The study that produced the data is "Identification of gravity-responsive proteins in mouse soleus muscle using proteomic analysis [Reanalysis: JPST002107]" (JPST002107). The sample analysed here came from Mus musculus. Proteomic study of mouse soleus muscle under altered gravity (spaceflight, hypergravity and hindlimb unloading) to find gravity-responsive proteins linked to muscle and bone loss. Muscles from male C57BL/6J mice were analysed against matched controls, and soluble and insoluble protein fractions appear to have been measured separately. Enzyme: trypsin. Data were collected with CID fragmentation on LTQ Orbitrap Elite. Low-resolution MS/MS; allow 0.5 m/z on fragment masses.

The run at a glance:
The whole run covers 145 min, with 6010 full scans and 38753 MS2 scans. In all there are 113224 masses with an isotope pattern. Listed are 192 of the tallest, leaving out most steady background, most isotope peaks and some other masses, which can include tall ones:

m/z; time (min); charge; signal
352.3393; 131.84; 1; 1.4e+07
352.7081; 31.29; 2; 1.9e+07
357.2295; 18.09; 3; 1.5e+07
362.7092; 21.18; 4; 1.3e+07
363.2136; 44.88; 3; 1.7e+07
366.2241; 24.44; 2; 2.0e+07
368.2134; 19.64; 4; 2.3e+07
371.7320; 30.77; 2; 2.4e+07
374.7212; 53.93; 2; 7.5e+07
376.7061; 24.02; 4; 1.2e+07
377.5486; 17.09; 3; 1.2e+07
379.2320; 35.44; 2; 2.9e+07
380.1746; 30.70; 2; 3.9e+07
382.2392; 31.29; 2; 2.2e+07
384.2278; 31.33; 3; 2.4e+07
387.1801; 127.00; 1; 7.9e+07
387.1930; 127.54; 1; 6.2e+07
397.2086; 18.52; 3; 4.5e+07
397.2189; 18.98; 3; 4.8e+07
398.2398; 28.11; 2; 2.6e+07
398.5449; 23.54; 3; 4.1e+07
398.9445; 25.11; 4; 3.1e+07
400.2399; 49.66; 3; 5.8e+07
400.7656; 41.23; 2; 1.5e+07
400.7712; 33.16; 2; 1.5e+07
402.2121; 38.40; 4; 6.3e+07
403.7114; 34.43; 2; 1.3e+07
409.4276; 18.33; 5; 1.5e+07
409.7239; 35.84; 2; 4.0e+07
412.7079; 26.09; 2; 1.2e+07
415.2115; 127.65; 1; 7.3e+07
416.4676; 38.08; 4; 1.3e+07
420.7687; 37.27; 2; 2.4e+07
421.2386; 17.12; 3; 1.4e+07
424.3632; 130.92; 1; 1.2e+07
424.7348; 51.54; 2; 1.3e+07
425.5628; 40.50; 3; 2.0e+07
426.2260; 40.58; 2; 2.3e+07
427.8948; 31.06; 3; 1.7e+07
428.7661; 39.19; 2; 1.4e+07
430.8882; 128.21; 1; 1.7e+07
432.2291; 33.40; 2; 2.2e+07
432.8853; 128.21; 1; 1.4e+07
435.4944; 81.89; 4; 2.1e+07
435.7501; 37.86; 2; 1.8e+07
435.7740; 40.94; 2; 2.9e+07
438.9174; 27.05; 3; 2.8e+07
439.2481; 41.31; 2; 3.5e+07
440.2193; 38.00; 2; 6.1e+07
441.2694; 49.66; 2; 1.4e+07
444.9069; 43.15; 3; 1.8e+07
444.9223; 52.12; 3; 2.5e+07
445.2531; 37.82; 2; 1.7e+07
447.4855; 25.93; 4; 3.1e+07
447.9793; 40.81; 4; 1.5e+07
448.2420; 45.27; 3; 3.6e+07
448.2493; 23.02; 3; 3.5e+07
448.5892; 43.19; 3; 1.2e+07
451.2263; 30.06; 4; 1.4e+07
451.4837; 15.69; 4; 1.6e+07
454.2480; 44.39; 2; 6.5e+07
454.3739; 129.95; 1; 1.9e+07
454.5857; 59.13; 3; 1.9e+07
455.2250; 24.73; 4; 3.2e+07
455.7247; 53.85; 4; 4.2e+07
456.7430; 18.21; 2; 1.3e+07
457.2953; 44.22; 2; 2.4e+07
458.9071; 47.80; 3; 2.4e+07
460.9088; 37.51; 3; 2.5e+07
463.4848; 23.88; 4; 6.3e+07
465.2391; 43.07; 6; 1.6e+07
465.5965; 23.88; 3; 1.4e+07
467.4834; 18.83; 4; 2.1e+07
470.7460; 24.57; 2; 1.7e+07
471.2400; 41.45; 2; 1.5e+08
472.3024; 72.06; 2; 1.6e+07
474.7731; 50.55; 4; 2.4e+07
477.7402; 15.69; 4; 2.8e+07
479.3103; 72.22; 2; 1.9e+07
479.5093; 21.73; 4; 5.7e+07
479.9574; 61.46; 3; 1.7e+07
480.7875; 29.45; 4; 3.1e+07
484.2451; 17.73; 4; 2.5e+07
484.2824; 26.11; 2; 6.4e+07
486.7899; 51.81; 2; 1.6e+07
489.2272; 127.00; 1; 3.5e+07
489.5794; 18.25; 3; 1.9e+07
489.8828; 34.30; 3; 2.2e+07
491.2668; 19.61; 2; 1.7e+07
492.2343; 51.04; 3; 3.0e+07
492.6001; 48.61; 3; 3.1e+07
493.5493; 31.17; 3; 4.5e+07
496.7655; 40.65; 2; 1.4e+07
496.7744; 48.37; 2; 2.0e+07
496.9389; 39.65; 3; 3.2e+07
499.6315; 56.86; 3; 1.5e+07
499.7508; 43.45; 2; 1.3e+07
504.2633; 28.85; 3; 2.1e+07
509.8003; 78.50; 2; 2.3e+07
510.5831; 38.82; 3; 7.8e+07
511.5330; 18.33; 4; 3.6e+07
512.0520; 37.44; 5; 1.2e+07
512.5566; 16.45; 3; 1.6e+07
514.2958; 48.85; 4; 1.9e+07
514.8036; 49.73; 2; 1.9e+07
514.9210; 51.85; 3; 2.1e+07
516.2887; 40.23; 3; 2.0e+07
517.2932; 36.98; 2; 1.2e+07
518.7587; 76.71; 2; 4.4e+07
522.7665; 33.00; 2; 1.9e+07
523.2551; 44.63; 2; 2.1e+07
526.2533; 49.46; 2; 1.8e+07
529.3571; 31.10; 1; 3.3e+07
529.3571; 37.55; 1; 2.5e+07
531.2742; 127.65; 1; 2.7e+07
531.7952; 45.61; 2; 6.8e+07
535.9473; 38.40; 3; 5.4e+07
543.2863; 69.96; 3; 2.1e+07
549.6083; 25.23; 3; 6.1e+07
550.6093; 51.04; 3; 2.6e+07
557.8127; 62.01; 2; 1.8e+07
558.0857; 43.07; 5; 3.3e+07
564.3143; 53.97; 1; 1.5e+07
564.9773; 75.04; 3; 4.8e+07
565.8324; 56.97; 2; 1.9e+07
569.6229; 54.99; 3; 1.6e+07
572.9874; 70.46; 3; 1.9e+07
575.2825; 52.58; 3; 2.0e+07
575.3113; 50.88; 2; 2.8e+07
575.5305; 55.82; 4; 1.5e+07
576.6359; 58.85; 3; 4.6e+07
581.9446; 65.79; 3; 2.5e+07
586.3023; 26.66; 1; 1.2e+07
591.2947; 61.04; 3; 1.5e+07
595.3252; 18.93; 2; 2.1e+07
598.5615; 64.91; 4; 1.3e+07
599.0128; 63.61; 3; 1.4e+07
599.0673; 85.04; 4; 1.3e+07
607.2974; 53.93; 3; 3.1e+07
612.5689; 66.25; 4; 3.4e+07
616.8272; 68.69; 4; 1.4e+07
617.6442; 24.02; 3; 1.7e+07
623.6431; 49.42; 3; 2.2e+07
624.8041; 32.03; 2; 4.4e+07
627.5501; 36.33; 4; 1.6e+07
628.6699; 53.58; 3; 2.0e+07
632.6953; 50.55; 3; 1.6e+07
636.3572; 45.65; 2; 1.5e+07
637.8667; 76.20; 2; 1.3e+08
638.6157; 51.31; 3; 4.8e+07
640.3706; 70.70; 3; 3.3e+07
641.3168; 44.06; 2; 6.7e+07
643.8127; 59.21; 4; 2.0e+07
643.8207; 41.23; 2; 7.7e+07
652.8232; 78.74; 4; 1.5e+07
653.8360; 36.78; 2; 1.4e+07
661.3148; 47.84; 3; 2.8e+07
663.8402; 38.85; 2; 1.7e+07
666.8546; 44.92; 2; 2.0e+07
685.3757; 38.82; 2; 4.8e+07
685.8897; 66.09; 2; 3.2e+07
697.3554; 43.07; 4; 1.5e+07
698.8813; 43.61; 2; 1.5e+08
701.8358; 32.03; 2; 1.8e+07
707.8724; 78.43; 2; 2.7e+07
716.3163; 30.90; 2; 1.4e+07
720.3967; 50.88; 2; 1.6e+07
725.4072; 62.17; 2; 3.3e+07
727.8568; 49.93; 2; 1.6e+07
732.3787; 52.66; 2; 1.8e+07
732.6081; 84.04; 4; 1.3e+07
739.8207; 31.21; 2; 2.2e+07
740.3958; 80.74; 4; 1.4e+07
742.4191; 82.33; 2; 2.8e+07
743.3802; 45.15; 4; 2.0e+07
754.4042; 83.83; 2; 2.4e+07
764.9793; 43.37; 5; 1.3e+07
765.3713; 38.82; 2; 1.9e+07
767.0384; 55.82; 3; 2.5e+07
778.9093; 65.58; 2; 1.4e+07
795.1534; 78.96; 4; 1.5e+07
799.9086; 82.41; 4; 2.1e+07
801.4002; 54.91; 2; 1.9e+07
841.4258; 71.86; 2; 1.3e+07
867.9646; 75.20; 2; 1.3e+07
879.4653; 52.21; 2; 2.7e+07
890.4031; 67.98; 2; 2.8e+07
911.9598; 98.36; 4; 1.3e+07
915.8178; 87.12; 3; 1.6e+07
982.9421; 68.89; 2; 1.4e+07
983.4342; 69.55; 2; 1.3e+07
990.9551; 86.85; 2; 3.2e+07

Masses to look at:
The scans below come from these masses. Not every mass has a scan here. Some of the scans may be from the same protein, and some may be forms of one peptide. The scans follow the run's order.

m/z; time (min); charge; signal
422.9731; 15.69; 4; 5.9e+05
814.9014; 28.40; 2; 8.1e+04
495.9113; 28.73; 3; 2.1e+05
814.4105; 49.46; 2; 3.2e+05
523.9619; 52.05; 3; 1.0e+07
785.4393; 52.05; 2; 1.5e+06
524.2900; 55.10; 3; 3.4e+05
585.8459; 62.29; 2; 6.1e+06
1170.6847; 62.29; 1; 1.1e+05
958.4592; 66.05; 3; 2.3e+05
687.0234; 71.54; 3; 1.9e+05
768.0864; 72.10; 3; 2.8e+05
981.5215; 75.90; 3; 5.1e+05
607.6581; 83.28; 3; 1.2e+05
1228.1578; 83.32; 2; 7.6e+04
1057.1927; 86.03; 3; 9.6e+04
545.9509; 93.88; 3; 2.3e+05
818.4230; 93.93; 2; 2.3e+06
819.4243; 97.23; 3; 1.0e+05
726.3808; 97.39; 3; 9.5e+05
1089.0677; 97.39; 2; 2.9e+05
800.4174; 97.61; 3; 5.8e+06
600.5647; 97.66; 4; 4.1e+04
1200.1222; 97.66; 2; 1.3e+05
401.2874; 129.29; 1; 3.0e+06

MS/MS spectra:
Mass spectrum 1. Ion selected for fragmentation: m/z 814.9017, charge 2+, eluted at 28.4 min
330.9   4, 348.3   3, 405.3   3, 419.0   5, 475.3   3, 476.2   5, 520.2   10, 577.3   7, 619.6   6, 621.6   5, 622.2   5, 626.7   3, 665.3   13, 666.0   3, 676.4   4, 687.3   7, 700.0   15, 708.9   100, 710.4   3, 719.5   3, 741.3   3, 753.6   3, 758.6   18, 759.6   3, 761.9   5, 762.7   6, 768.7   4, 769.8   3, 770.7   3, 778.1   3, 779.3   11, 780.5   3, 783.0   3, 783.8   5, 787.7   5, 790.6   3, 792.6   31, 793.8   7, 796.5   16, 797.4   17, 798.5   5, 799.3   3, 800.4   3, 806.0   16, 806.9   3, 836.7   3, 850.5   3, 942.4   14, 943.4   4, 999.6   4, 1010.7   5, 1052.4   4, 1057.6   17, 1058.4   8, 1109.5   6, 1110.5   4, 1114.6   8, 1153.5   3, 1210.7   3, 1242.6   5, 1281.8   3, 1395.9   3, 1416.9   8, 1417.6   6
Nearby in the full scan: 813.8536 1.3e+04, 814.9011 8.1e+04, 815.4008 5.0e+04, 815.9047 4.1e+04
Call: IVSSK(cam)DYC(cam)VTANSK
P(correct): 55%
Competing matches: IVSSKD(cam)YC(cam)VTANSK (20%)
Positional isomers that this scan does not fully resolve.
Peak assignments (first sequence):
| m/z | ion |
|---|---|
| 348.3 | y3 |
| 419.0 | y4 |
| 520.2 | y5 |
| 665.3 | y11 2+ |
| 687.3 | b6 |
| 700.0 | y12-H2O 2+ |
| 708.9 | y12 2+ |
| 758.6 | y13 2+ |
| 779.3 | y7 |
| 780.5 | y7 M+1 |
| 806.0 | precursor-H2O 2+ |
| 850.5 | b7 |
| 942.4 | y8 |
| 943.4 | y8 M+1 |
| 1057.6 | y9 |
| 1109.5 | b9 |
| 1110.5 | b9 M+1 |
| 1210.7 | b10 |
| 1242.6 | y10 |
| 1416.9 | y12 |

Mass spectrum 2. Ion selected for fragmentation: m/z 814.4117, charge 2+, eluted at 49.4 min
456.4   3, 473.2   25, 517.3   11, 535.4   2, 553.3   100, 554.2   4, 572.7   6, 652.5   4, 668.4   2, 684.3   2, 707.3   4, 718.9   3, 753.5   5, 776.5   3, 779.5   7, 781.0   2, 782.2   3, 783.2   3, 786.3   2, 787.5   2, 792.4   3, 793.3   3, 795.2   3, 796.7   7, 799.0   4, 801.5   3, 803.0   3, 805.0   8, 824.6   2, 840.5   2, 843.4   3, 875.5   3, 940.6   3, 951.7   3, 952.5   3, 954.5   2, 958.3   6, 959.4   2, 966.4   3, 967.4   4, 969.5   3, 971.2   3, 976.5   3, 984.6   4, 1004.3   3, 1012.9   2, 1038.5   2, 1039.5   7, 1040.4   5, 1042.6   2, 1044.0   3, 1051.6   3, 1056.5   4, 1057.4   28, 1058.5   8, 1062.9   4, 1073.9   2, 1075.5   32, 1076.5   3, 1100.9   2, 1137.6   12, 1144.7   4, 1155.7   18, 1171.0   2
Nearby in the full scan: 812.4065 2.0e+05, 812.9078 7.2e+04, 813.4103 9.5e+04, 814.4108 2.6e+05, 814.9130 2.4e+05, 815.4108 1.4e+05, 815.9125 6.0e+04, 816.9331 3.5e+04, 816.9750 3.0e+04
Call: TLNEADC(cam)ATVPPAIR
P(correct): 99%
Peak assignments:
| m/z | ion |
|---|---|
| 456.4 | y4 |
| 553.3 | y5 |
| 554.2 | y5 M+1 |
| 652.5 | y6 |
| 753.5 | y7 |
| 824.6 | y8 |
| 875.5 | b8 |
| 958.3 | b9-H2O |
| 976.5 | b9 |
| 984.6 | y9 |
| 1057.4 | b10-H2O |
| 1058.5 | b10-H2O M+1 |
| 1075.5 | b10 |
| 1076.5 | b10 M+1 |
| 1155.7 | b11-NH3 |

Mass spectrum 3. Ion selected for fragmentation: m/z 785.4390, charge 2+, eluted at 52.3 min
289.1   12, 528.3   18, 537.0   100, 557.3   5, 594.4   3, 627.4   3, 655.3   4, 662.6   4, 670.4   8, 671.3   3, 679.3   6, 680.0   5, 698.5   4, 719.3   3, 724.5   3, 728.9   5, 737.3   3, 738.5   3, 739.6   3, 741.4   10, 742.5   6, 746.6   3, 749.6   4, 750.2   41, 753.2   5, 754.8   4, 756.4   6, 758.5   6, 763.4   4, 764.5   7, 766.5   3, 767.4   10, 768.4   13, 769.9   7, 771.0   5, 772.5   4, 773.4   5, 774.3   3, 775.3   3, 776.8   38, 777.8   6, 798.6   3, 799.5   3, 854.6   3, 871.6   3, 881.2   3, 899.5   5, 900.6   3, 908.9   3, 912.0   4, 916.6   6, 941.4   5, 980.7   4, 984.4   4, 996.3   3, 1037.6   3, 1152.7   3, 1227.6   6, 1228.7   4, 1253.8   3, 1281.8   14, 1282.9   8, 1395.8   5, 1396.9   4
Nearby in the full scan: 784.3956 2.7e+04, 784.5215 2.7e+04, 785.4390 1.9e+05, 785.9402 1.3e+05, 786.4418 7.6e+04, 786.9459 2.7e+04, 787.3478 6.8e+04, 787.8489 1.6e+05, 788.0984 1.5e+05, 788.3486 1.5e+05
Call: LVLGDNSLAIRENR
P(correct): 99%
Peak assignments:
| m/z | ion |
|---|---|
| 289.1 | y2 |
| 537.0 | y9 2+ |
| 557.3 | y4-NH3 |
| 670.4 | y5-NH3 or y12-H2O 2+ |
| 741.4 | y6-NH3 |
| 742.5 | y6-NH3 M+1 |
| 758.5 | y6 |
| 776.8 | precursor-H2O 2+ |
| 854.6 | y7-NH3 |
| 871.6 | y7 |
| 1152.7 | b11 |
| 1227.6 | y11-NH3 |
| 1228.7 | y11-NH3 M+1 |
| 1281.8 | b12 |
| 1282.9 | b12 M+1 |
| 1395.8 | b13 |
| 1396.9 | b13 M+1 |

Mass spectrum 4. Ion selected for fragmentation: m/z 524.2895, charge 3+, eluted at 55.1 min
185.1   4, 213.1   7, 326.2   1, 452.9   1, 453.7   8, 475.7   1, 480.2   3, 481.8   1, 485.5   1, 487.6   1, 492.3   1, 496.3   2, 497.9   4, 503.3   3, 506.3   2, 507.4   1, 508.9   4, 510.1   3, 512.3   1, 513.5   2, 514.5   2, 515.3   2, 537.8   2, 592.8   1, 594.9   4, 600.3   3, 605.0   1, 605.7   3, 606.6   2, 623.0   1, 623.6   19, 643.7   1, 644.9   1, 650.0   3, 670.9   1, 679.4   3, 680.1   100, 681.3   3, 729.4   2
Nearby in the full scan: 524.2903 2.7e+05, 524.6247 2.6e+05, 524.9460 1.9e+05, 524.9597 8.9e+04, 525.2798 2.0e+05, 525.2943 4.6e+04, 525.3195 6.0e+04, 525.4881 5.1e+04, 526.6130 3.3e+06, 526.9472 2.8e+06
Call: LVLGDNSLAIREN(deam)R
P(correct): 70%
Competing matches: LVLGDN(deam)SLAIRENR (10%)
Positional isomers that this scan does not fully resolve.
Peak assignments (first sequence):
| m/z | ion |
|---|---|
| 185.1 | a2 |
| 213.1 | b2 |
| 453.7 | y12 3+ |
| 594.9 | y10 2+ |
| 623.6 | y11 2+ |
| 680.1 | y12 2+ |
| 729.4 | y13 2+ |

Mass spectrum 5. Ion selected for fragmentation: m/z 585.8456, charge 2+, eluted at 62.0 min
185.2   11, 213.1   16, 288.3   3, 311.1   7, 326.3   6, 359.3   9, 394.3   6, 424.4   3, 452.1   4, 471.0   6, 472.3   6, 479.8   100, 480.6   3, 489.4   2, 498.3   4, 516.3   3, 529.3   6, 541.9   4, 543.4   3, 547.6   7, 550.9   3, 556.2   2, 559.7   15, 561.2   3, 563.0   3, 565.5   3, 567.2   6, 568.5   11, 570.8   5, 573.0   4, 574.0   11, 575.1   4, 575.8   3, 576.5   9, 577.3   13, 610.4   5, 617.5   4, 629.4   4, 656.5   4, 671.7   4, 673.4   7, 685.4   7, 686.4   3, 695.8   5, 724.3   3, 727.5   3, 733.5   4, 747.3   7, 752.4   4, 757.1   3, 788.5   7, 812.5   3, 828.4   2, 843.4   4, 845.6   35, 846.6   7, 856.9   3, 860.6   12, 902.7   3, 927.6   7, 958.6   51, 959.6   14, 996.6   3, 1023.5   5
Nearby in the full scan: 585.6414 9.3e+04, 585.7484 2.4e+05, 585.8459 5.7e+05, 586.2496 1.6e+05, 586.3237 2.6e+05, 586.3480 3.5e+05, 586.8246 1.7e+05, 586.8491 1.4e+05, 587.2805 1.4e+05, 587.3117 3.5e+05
Relative to scan 3, this peptide measures about 399.19 Da lighter. Moved by the same mass: scan 3's b13 to 996.6 (b10 here), y6 to 359.3 (y3 here), y7 to 472.3 (y4 here).
Call: LVLGDNSLAIR
P(correct): 99%
Peak assignments:
| m/z | ion |
|---|---|
| 185.2 | a2 |
| 213.1 | b2 |
| 288.3 | y2 |
| 326.3 | b3 |
| 359.3 | y3 |
| 472.3 | y4 |
| 479.8 | y9 2+ |
| 498.3 | b5 |
| 529.3 | y10 2+ |
| 656.5 | y6-NH3 |
| 673.4 | y6 |
| 788.5 | y7 |
| 812.5 | b8 |
| 845.6 | y8 |
| 846.6 | y8 M+1 |
| 958.6 | y9 |
| 959.6 | y9 M+1 |
| 996.6 | b10 |

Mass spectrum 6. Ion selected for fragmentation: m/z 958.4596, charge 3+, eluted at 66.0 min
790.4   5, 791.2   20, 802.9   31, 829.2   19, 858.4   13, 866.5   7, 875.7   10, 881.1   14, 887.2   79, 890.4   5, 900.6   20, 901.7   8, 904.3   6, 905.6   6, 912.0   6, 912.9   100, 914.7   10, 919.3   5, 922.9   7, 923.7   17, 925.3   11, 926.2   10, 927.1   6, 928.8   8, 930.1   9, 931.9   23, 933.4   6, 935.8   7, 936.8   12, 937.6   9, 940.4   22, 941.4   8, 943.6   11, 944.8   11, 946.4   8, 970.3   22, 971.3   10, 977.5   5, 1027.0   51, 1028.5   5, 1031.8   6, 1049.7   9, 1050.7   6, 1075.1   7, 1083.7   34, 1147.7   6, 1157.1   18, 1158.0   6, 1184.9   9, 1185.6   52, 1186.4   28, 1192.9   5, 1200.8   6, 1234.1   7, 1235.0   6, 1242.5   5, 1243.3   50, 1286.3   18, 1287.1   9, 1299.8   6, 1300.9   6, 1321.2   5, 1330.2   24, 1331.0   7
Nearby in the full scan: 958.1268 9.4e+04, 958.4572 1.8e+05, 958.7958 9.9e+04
Call: unknown

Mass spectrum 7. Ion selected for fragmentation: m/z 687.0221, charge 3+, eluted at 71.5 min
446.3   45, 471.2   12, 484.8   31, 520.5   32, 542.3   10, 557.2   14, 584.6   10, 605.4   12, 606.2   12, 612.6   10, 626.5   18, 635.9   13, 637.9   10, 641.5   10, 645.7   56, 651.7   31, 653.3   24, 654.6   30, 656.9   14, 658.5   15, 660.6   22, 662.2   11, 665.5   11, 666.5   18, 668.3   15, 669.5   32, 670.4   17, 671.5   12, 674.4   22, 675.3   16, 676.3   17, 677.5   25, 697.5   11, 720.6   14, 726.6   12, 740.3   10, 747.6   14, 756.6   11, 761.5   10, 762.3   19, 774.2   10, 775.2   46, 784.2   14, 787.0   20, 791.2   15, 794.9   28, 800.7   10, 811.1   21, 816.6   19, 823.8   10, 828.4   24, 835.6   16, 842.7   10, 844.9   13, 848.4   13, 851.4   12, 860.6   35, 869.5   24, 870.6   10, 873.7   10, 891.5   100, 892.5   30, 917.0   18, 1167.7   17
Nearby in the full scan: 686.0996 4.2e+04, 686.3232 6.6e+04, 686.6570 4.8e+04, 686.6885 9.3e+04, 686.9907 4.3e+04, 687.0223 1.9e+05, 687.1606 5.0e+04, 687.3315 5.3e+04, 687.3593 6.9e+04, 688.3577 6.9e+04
Call: unassigned

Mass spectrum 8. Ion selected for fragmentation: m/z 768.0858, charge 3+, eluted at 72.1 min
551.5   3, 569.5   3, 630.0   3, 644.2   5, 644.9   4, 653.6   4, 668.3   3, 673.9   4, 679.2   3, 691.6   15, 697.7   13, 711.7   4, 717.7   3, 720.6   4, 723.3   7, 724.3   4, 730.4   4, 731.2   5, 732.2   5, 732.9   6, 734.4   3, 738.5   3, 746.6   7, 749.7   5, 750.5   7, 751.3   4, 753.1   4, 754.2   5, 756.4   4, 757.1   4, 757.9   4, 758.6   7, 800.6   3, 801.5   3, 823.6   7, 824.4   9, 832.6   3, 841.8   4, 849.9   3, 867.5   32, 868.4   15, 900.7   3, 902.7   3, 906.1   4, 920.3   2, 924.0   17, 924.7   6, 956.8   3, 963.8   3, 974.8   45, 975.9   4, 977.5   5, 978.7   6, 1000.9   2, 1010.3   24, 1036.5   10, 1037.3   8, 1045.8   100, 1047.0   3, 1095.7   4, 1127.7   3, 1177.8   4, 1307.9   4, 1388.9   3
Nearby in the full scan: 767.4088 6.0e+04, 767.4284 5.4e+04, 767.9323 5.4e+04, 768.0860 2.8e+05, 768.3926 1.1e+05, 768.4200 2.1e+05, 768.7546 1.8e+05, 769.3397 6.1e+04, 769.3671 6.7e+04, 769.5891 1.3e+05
Call: unassigned

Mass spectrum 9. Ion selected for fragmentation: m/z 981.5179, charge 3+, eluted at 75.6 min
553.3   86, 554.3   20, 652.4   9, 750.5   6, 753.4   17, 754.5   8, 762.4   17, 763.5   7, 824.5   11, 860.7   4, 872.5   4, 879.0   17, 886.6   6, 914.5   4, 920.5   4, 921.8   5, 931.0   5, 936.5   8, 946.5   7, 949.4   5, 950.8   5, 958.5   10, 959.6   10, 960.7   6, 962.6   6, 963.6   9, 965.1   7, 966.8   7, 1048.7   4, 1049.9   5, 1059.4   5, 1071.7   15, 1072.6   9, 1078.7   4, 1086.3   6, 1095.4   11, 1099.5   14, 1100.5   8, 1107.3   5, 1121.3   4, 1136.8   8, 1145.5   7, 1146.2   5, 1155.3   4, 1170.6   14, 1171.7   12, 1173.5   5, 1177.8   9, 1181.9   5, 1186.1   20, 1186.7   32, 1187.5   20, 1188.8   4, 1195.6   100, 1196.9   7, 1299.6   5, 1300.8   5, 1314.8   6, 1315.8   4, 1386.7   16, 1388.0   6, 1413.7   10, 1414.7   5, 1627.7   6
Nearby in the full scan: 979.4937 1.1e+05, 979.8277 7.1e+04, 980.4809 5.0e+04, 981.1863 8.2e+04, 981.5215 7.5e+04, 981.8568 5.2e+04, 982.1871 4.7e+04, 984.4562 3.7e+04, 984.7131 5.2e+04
Compared with scan 2, this peptide measures about 1314.72 Da heavier. Shared peaks include that scan's y5, y6, y7 and y8.
Call: VTLEYRPVIDKTLN(deam)EADC(cam)ATVPPAIR
P(correct): 60%
Competing matches: VTLEYRPVIDKTLNEADC(cam)ATVPPAIR at M+1 (25%)
The 1 Da shift has two readings: isotope or deamidation.
Peak assignments (first sequence):
| m/z | ion |
|---|---|
| 553.3 | y5 |
| 554.3 | y5 M+1 |
| 652.4 | y6 |
| 753.4 | y7 |
| 754.5 | y7 M+1 |
| 762.4 | b6 |
| 763.5 | b6 M+1 |
| 824.5 | y8 |
| 879.0 | y16 2+ |
| 936.5 | y17 2+ |
| 958.5 | b8 |
| 1071.7 | b9 |
| 1072.6 | b9 M+1 |
| 1095.4 | b19 2+ |
| 1099.5 | y10 |
| 1100.5 | y10 M+1 |
| 1146.2 | b20 2+ |
| 1170.6 | y11 |
| 1171.7 | y11 M+1 |
| 1186.7 | b10 |
| 1195.6 | b21 2+ |
| 1299.6 | y12 |
| 1314.8 | b11 |
| 1315.8 | b11 M+1 |
| 1413.7 | y25-NH3 2+ or y25-H2O 2+ |

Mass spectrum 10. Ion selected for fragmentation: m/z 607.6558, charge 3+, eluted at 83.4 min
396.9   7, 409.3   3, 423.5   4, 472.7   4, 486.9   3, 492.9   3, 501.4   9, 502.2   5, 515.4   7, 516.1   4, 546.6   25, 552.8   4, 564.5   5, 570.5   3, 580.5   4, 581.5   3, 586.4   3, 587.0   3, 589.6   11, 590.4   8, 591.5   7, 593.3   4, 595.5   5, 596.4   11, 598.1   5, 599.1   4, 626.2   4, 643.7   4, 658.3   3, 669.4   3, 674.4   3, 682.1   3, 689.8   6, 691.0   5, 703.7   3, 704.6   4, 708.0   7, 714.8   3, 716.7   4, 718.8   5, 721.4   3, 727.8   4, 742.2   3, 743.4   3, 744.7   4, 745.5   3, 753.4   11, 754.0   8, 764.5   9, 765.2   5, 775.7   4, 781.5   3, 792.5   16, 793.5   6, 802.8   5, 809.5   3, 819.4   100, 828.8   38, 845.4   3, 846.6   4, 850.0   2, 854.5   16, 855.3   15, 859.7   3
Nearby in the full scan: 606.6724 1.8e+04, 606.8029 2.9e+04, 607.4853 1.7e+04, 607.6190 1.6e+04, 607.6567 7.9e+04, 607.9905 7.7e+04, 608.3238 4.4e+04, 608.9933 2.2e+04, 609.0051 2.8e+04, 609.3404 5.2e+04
Call: no reliable match

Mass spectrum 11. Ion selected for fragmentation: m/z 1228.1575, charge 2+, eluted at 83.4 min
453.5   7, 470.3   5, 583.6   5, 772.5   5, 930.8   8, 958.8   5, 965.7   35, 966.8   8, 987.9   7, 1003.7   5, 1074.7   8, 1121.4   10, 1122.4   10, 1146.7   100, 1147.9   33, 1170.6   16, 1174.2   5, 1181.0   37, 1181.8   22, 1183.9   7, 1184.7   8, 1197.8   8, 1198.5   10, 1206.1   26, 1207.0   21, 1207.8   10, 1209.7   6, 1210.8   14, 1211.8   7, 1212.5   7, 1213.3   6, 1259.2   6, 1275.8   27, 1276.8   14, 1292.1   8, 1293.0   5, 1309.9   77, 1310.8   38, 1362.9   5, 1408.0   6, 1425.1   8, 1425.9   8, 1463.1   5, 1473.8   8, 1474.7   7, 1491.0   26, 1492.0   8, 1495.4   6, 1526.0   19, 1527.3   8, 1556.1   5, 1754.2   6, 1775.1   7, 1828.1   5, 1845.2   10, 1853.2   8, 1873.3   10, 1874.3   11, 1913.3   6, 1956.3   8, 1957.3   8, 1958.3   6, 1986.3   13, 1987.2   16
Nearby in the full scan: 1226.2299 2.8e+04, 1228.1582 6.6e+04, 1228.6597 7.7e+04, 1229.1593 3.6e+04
Call: VNLGVGAYRTDESQPWVLPVVR
P(correct): 99%
Peak assignments:
| m/z | ion |
|---|---|
| 453.5 | y4-NH3 |
| 470.3 | y4 |
| 930.8 | b9 |
| 958.8 | y16 2+ |
| 965.7 | y8 |
| 966.8 | y8 M+1 |
| 1003.7 | a10 |
| 1146.7 | b11 |
| 1147.9 | b11 M+1 |
| 1181.0 | y10 |
| 1275.8 | b12 |
| 1276.8 | b12 M+1 |
| 1292.1 | y11-H2O |
| 1309.9 | y11 |
| 1310.8 | y11 M+1 |
| 1362.9 | b13 |
| 1408.0 | y12-NH3 |
| 1425.1 | y12 |
| 1463.1 | a14 |
| 1473.8 | b14-NH3 |
| 1474.7 | b14-NH3 M+1 |
| 1491.0 | b14 |
| 1492.0 | b14 M+1 |
| 1526.0 | y13 |
| 1828.1 | y15-NH3 |
| 1845.2 | y15 |
| 1873.3 | b17 |
| 1874.3 | b17 M+1 |
| 1956.3 | y17-NH3 |
| 1957.3 | y17-NH3 M+1 |
| 1986.3 | b18 |
| 1987.2 | b18 M+1 |

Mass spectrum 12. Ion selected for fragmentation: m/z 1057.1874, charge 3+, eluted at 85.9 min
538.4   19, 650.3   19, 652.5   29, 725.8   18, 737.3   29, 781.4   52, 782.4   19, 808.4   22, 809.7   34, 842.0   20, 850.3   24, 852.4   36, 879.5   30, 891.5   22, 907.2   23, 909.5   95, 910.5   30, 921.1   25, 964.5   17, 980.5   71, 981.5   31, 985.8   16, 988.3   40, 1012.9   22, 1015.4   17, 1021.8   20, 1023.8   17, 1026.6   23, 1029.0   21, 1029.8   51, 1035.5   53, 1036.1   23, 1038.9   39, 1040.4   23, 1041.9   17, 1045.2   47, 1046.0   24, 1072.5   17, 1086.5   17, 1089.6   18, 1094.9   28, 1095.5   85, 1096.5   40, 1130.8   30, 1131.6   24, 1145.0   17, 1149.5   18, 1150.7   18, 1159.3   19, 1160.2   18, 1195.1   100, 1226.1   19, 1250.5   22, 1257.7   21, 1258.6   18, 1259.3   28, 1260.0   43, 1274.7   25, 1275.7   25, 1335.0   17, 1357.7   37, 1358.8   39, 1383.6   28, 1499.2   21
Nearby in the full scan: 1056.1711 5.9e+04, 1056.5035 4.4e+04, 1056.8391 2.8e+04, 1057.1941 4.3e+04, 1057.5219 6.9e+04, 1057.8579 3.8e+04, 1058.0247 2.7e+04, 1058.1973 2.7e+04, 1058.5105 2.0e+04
Call: QGEEFEQ(deam)KIGQPTLLLYVDAGAETM(ox)TQR
P(correct): 35%
Competing matches: QGEEFEQKIGQ(deam)PTLLLYVDAGAETM(ox)TQR (30%); Q(deam)GEEFEQKIGQPTLLLYVDAGAETM(ox)TQR (15%); QGEEFEQKIGQPTLLLYVDAGAETM(ox)TQR at M+1 (10%)
Peak assignments (first sequence):
| m/z | ion |
|---|---|
| 652.5 | y5 |
| 737.3 | b13 2+ |
| 781.4 | y6 |
| 782.4 | y6 M+1 |
| 852.4 | y7 |
| 891.5 | y8-H2O |
| 907.2 | b16 2+ |
| 909.5 | y8 |
| 910.5 | y8 M+1 |
| 980.5 | y9 |
| 981.5 | y9 M+1 |
| 1072.5 | b9-H2O |
| 1095.5 | y10 |
| 1096.5 | y10 M+1 |
| 1150.7 | b21-H2O 2+ |
| 1195.1 | b22 2+ |
| 1260.0 | b23 2+ |
| 1275.7 | b11 |
| 1357.7 | y12 |
| 1358.8 | y12 M+1 |

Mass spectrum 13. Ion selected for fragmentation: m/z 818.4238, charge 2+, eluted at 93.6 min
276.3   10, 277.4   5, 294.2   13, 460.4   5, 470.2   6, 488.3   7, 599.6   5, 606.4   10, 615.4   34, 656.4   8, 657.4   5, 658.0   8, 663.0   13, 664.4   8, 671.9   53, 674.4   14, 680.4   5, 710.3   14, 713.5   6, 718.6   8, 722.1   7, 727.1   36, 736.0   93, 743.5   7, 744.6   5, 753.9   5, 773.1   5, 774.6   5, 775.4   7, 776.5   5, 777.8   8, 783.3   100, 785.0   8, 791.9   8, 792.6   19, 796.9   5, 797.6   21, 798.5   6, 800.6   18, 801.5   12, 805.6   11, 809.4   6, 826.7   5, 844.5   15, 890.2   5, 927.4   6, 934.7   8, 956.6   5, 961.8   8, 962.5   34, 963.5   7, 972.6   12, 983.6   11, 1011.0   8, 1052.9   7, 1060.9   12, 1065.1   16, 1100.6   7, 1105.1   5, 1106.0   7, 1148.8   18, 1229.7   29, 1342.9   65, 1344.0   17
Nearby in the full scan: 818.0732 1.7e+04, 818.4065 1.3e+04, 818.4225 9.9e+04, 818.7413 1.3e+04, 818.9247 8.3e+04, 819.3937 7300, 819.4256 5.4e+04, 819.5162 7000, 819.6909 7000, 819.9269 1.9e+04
Call: SADTLWGIQKELQF
P(correct): 99%
Peak assignments:
| m/z | ion |
|---|---|
| 276.3 | y2-H2O |
| 294.2 | y2 |
| 460.4 | a5 |
| 470.2 | b5-H2O |
| 488.3 | b5 |
| 615.4 | b11 2+ |
| 656.4 | b6-H2O |
| 664.4 | y5 |
| 671.9 | b12 2+ |
| 674.4 | b6 |
| 713.5 | b7-H2O |
| 736.0 | b13 2+ |
| 774.6 | y6-H2O |
| 792.6 | y6 |
| 826.7 | b8-H2O |
| 844.5 | b8 |
| 962.5 | y8 |
| 963.5 | y8 M+1 |
| 972.6 | b9 |
| 1100.6 | b10 |
| 1148.8 | y9 |
| 1229.7 | b11 |
| 1342.9 | b12 |
| 1344.0 | b12 M+1 |

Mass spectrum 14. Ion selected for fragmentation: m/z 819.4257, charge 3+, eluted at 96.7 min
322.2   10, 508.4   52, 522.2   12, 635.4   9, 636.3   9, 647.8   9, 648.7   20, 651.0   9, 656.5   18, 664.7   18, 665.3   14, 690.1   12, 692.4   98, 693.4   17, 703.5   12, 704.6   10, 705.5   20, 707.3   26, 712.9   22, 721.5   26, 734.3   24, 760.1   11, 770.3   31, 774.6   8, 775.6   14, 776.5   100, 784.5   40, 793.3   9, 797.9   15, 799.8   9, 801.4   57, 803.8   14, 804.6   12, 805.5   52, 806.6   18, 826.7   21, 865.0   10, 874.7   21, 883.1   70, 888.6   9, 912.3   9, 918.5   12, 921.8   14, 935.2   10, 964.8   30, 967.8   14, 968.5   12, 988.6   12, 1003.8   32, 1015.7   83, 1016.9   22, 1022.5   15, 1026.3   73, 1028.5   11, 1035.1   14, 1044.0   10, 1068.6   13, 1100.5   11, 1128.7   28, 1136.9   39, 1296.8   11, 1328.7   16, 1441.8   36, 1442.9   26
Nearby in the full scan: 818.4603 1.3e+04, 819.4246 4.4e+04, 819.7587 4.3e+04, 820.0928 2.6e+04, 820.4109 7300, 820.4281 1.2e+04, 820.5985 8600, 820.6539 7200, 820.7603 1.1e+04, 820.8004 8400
Call: IANDNSLNH(cam)EYLPILGLAEFR
P(correct): 50%
Competing matches: IANDNSLNHE(cam)YLPILGLAEFR (20%)
Positional isomers that this scan does not fully resolve.
Peak assignments (first sequence):
| m/z | ion |
|---|---|
| 322.2 | y2 |
| 508.4 | y9 2+ |
| 522.2 | y4 |
| 635.4 | y5 |
| 664.7 | b11 2+ |
| 692.4 | y6 |
| 693.4 | y6 M+1 |
| 721.5 | b12 2+ |
| 770.3 | b13 2+ |
| 805.5 | y7 |
| 806.6 | y7 M+1 |
| 826.7 | b14 2+ |
| 865.0 | y14 2+ |
| 883.1 | b15 2+ |
| 918.5 | y8 |
| 921.8 | y15 2+ |
| 964.8 | y16 2+ |
| 1003.8 | b18 2+ |
| 1015.7 | y9 |
| 1128.7 | y10 |
| 1136.9 | y19 2+ |
| 1328.7 | b11 |
| 1441.8 | b12 |
| 1442.9 | b12 M+1 |

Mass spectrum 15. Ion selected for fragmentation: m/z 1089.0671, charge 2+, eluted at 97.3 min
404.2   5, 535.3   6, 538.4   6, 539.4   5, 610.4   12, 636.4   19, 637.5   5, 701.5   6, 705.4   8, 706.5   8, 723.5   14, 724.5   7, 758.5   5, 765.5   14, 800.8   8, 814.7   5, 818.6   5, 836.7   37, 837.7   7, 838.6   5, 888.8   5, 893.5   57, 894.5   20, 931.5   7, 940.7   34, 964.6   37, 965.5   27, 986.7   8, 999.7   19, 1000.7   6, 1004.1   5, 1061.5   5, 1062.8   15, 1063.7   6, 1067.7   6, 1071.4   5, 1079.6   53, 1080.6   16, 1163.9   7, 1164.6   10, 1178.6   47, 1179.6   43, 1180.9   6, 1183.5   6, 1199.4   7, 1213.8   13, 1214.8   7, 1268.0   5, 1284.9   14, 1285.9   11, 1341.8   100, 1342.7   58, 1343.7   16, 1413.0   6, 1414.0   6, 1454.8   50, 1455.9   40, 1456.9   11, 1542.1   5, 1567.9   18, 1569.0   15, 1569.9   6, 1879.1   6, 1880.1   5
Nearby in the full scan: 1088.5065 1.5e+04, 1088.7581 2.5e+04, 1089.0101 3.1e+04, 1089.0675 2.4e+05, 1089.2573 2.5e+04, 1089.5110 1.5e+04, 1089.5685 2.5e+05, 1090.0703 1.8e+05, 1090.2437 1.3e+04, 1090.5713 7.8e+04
Call: IGQPTLLLYVDAGAETMTQR
P(correct): 99%
Peak assignments:
| m/z | ion |
|---|---|
| 404.2 | y3 |
| 535.3 | y4 |
| 610.4 | b6 |
| 636.4 | y5 |
| 637.5 | y5 M+1 |
| 705.4 | b7-H2O |
| 723.5 | b7 |
| 724.5 | b7 M+1 |
| 765.5 | y6 |
| 836.7 | b8 |
| 837.7 | b8 M+1 |
| 893.5 | y8 |
| 894.5 | y8 M+1 |
| 964.6 | y9 |
| 965.5 | y9 M+1 |
| 999.7 | b9 |
| 1000.7 | b9 M+1 |
| 1004.1 | y18 2+ |
| 1061.5 | y10-H2O |
| 1079.6 | y10 |
| 1080.6 | y10 M+1 |
| 1178.6 | y11 |
| 1179.6 | y11 M+1 |
| 1213.8 | b11 |
| 1214.8 | b11 M+1 |
| 1284.9 | b12 |
| 1285.9 | b12 M+1 |
| 1341.8 | y12 |
| 1342.7 | y12 M+1 |
| 1413.0 | b14 |
| 1414.0 | b14 M+1 |
| 1454.8 | y13 |
| 1455.9 | y13 M+1 |
| 1542.1 | b15 |
| 1567.9 | y14 |
| 1569.0 | y14 M+1 |
| 1879.1 | y17 |
| 1880.1 | y17 M+1 |

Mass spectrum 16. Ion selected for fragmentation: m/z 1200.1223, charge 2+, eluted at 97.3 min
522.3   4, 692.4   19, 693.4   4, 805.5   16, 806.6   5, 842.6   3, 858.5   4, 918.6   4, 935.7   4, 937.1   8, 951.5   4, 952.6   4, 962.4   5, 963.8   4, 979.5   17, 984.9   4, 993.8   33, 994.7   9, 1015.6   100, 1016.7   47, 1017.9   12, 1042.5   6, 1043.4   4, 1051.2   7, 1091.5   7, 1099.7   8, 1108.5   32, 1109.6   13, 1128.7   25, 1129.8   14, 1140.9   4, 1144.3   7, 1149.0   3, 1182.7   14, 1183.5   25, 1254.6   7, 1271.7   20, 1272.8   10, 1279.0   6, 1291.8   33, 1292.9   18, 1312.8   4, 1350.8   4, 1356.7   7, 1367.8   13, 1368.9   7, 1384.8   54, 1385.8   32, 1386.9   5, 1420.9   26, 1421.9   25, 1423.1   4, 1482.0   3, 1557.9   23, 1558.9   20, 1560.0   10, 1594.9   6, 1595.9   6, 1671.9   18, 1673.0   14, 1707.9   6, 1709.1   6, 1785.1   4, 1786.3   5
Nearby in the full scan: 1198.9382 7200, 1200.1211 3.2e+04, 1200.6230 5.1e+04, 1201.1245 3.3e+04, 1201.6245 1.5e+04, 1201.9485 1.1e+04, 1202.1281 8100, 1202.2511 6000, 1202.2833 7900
Call: IANDNSLNHEYLPILGLAEFR
P(correct): 99%
Peak assignments:
| m/z | ion |
|---|---|
| 522.3 | y4 |
| 692.4 | y6 |
| 693.4 | y6 M+1 |
| 805.5 | y7 |
| 806.6 | y7 M+1 |
| 842.6 | b8 |
| 918.6 | y8 |
| 951.5 | a9 |
| 962.4 | b9-NH3 |
| 979.5 | b9 |
| 993.8 | y17 2+ |
| 1015.6 | y9 |
| 1016.7 | y9 M+1 |
| 1051.2 | y18 2+ |
| 1091.5 | b10-NH3 |
| 1108.5 | b10 |
| 1109.6 | b10 M+1 |
| 1128.7 | y10 |
| 1129.8 | y10 M+1 |
| 1254.6 | b11-NH3 |
| 1271.7 | b11 |
| 1272.8 | b11 M+1 |
| 1291.8 | y11 |
| 1292.9 | y11 M+1 |
| 1356.7 | a12 |
| 1367.8 | b12-NH3 |
| 1368.9 | b12-NH3 M+1 |
| 1384.8 | b12 |
| 1385.8 | b12 M+1 |
| 1420.9 | y12 |
| 1421.9 | y12 M+1 |
| 1557.9 | y13 |
| 1558.9 | y13 M+1 |
| 1594.9 | b14 |
| 1595.9 | b14 M+1 |
| 1671.9 | y14 |
| 1673.0 | y14 M+1 |
| 1707.9 | b15 |
| 1709.1 | b15 M+1 |
| 1785.1 | y15 |

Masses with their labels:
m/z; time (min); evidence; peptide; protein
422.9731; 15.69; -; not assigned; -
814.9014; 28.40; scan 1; IVSSK(cam)DYC(cam)VTANSK (uncertain); Ldha, if the peptide is right
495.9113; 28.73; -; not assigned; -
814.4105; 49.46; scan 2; TLNEADC(cam)ATVPPAIR; Sdha
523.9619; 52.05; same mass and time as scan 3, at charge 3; LVLGDNSLAIRENR; Got1
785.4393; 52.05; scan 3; LVLGDNSLAIRENR; Got1
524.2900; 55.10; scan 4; LVLGDNSLAIREN(deam)R (uncertain); Got1, if the peptide is right
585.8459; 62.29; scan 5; LVLGDNSLAIR; Got1
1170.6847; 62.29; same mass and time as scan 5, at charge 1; LVLGDNSLAIR; Got1
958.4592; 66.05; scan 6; not assigned; -
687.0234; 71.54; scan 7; not assigned; -
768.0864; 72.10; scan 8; not assigned; -
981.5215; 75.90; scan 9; VTLEYRPVIDKTLN(deam)EADC(cam)ATVPPAIR (uncertain); Sdha
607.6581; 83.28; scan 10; not assigned; -
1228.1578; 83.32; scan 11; VNLGVGAYRTDESQPWVLPVVR; Got1
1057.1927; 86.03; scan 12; QGEEFEQ(deam)KIGQPTLLLYVDAGAETM(ox)TQR (modification uncertain); Ak1
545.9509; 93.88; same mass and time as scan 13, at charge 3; SADTLWGIQKELQF; Ldha
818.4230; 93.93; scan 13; SADTLWGIQKELQF; Ldha
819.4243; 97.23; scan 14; IANDNSLNH(cam)EYLPILGLAEFR (uncertain); Got1, if the peptide is right
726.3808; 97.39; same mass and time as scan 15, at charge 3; IGQPTLLLYVDAGAETMTQR; Ak1
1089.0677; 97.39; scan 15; IGQPTLLLYVDAGAETMTQR; Ak1
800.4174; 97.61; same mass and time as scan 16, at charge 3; IANDNSLNHEYLPILGLAEFR; Got1
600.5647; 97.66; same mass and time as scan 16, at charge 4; IANDNSLNHEYLPILGLAEFR; Got1
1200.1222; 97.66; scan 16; IANDNSLNHEYLPILGLAEFR; Got1
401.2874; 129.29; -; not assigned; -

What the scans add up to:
- Scans 2 and 9: 2 peptides of Succinate dehydrogenase [ubiquinone] flavoprotein subunit, mitochondrial (Sdha, Q8K2B3). These scans cover residues 637-662 of its 664 residues.
- Scans 3, 5, 11 and 16: 4 peptides of Aspartate aminotransferase, cytoplasmic (Got1, P05201). These scans cover residues 34-55, 61-81 and 87-100 of its 413 residues. Scans 4 and 14 may belong here too.
- Scans 12 and 15: 2 peptides of Adenylate kinase isoenzyme 1 (Ak1, Q9R0Y5). These scans cover residues 101-128 of its 194 residues.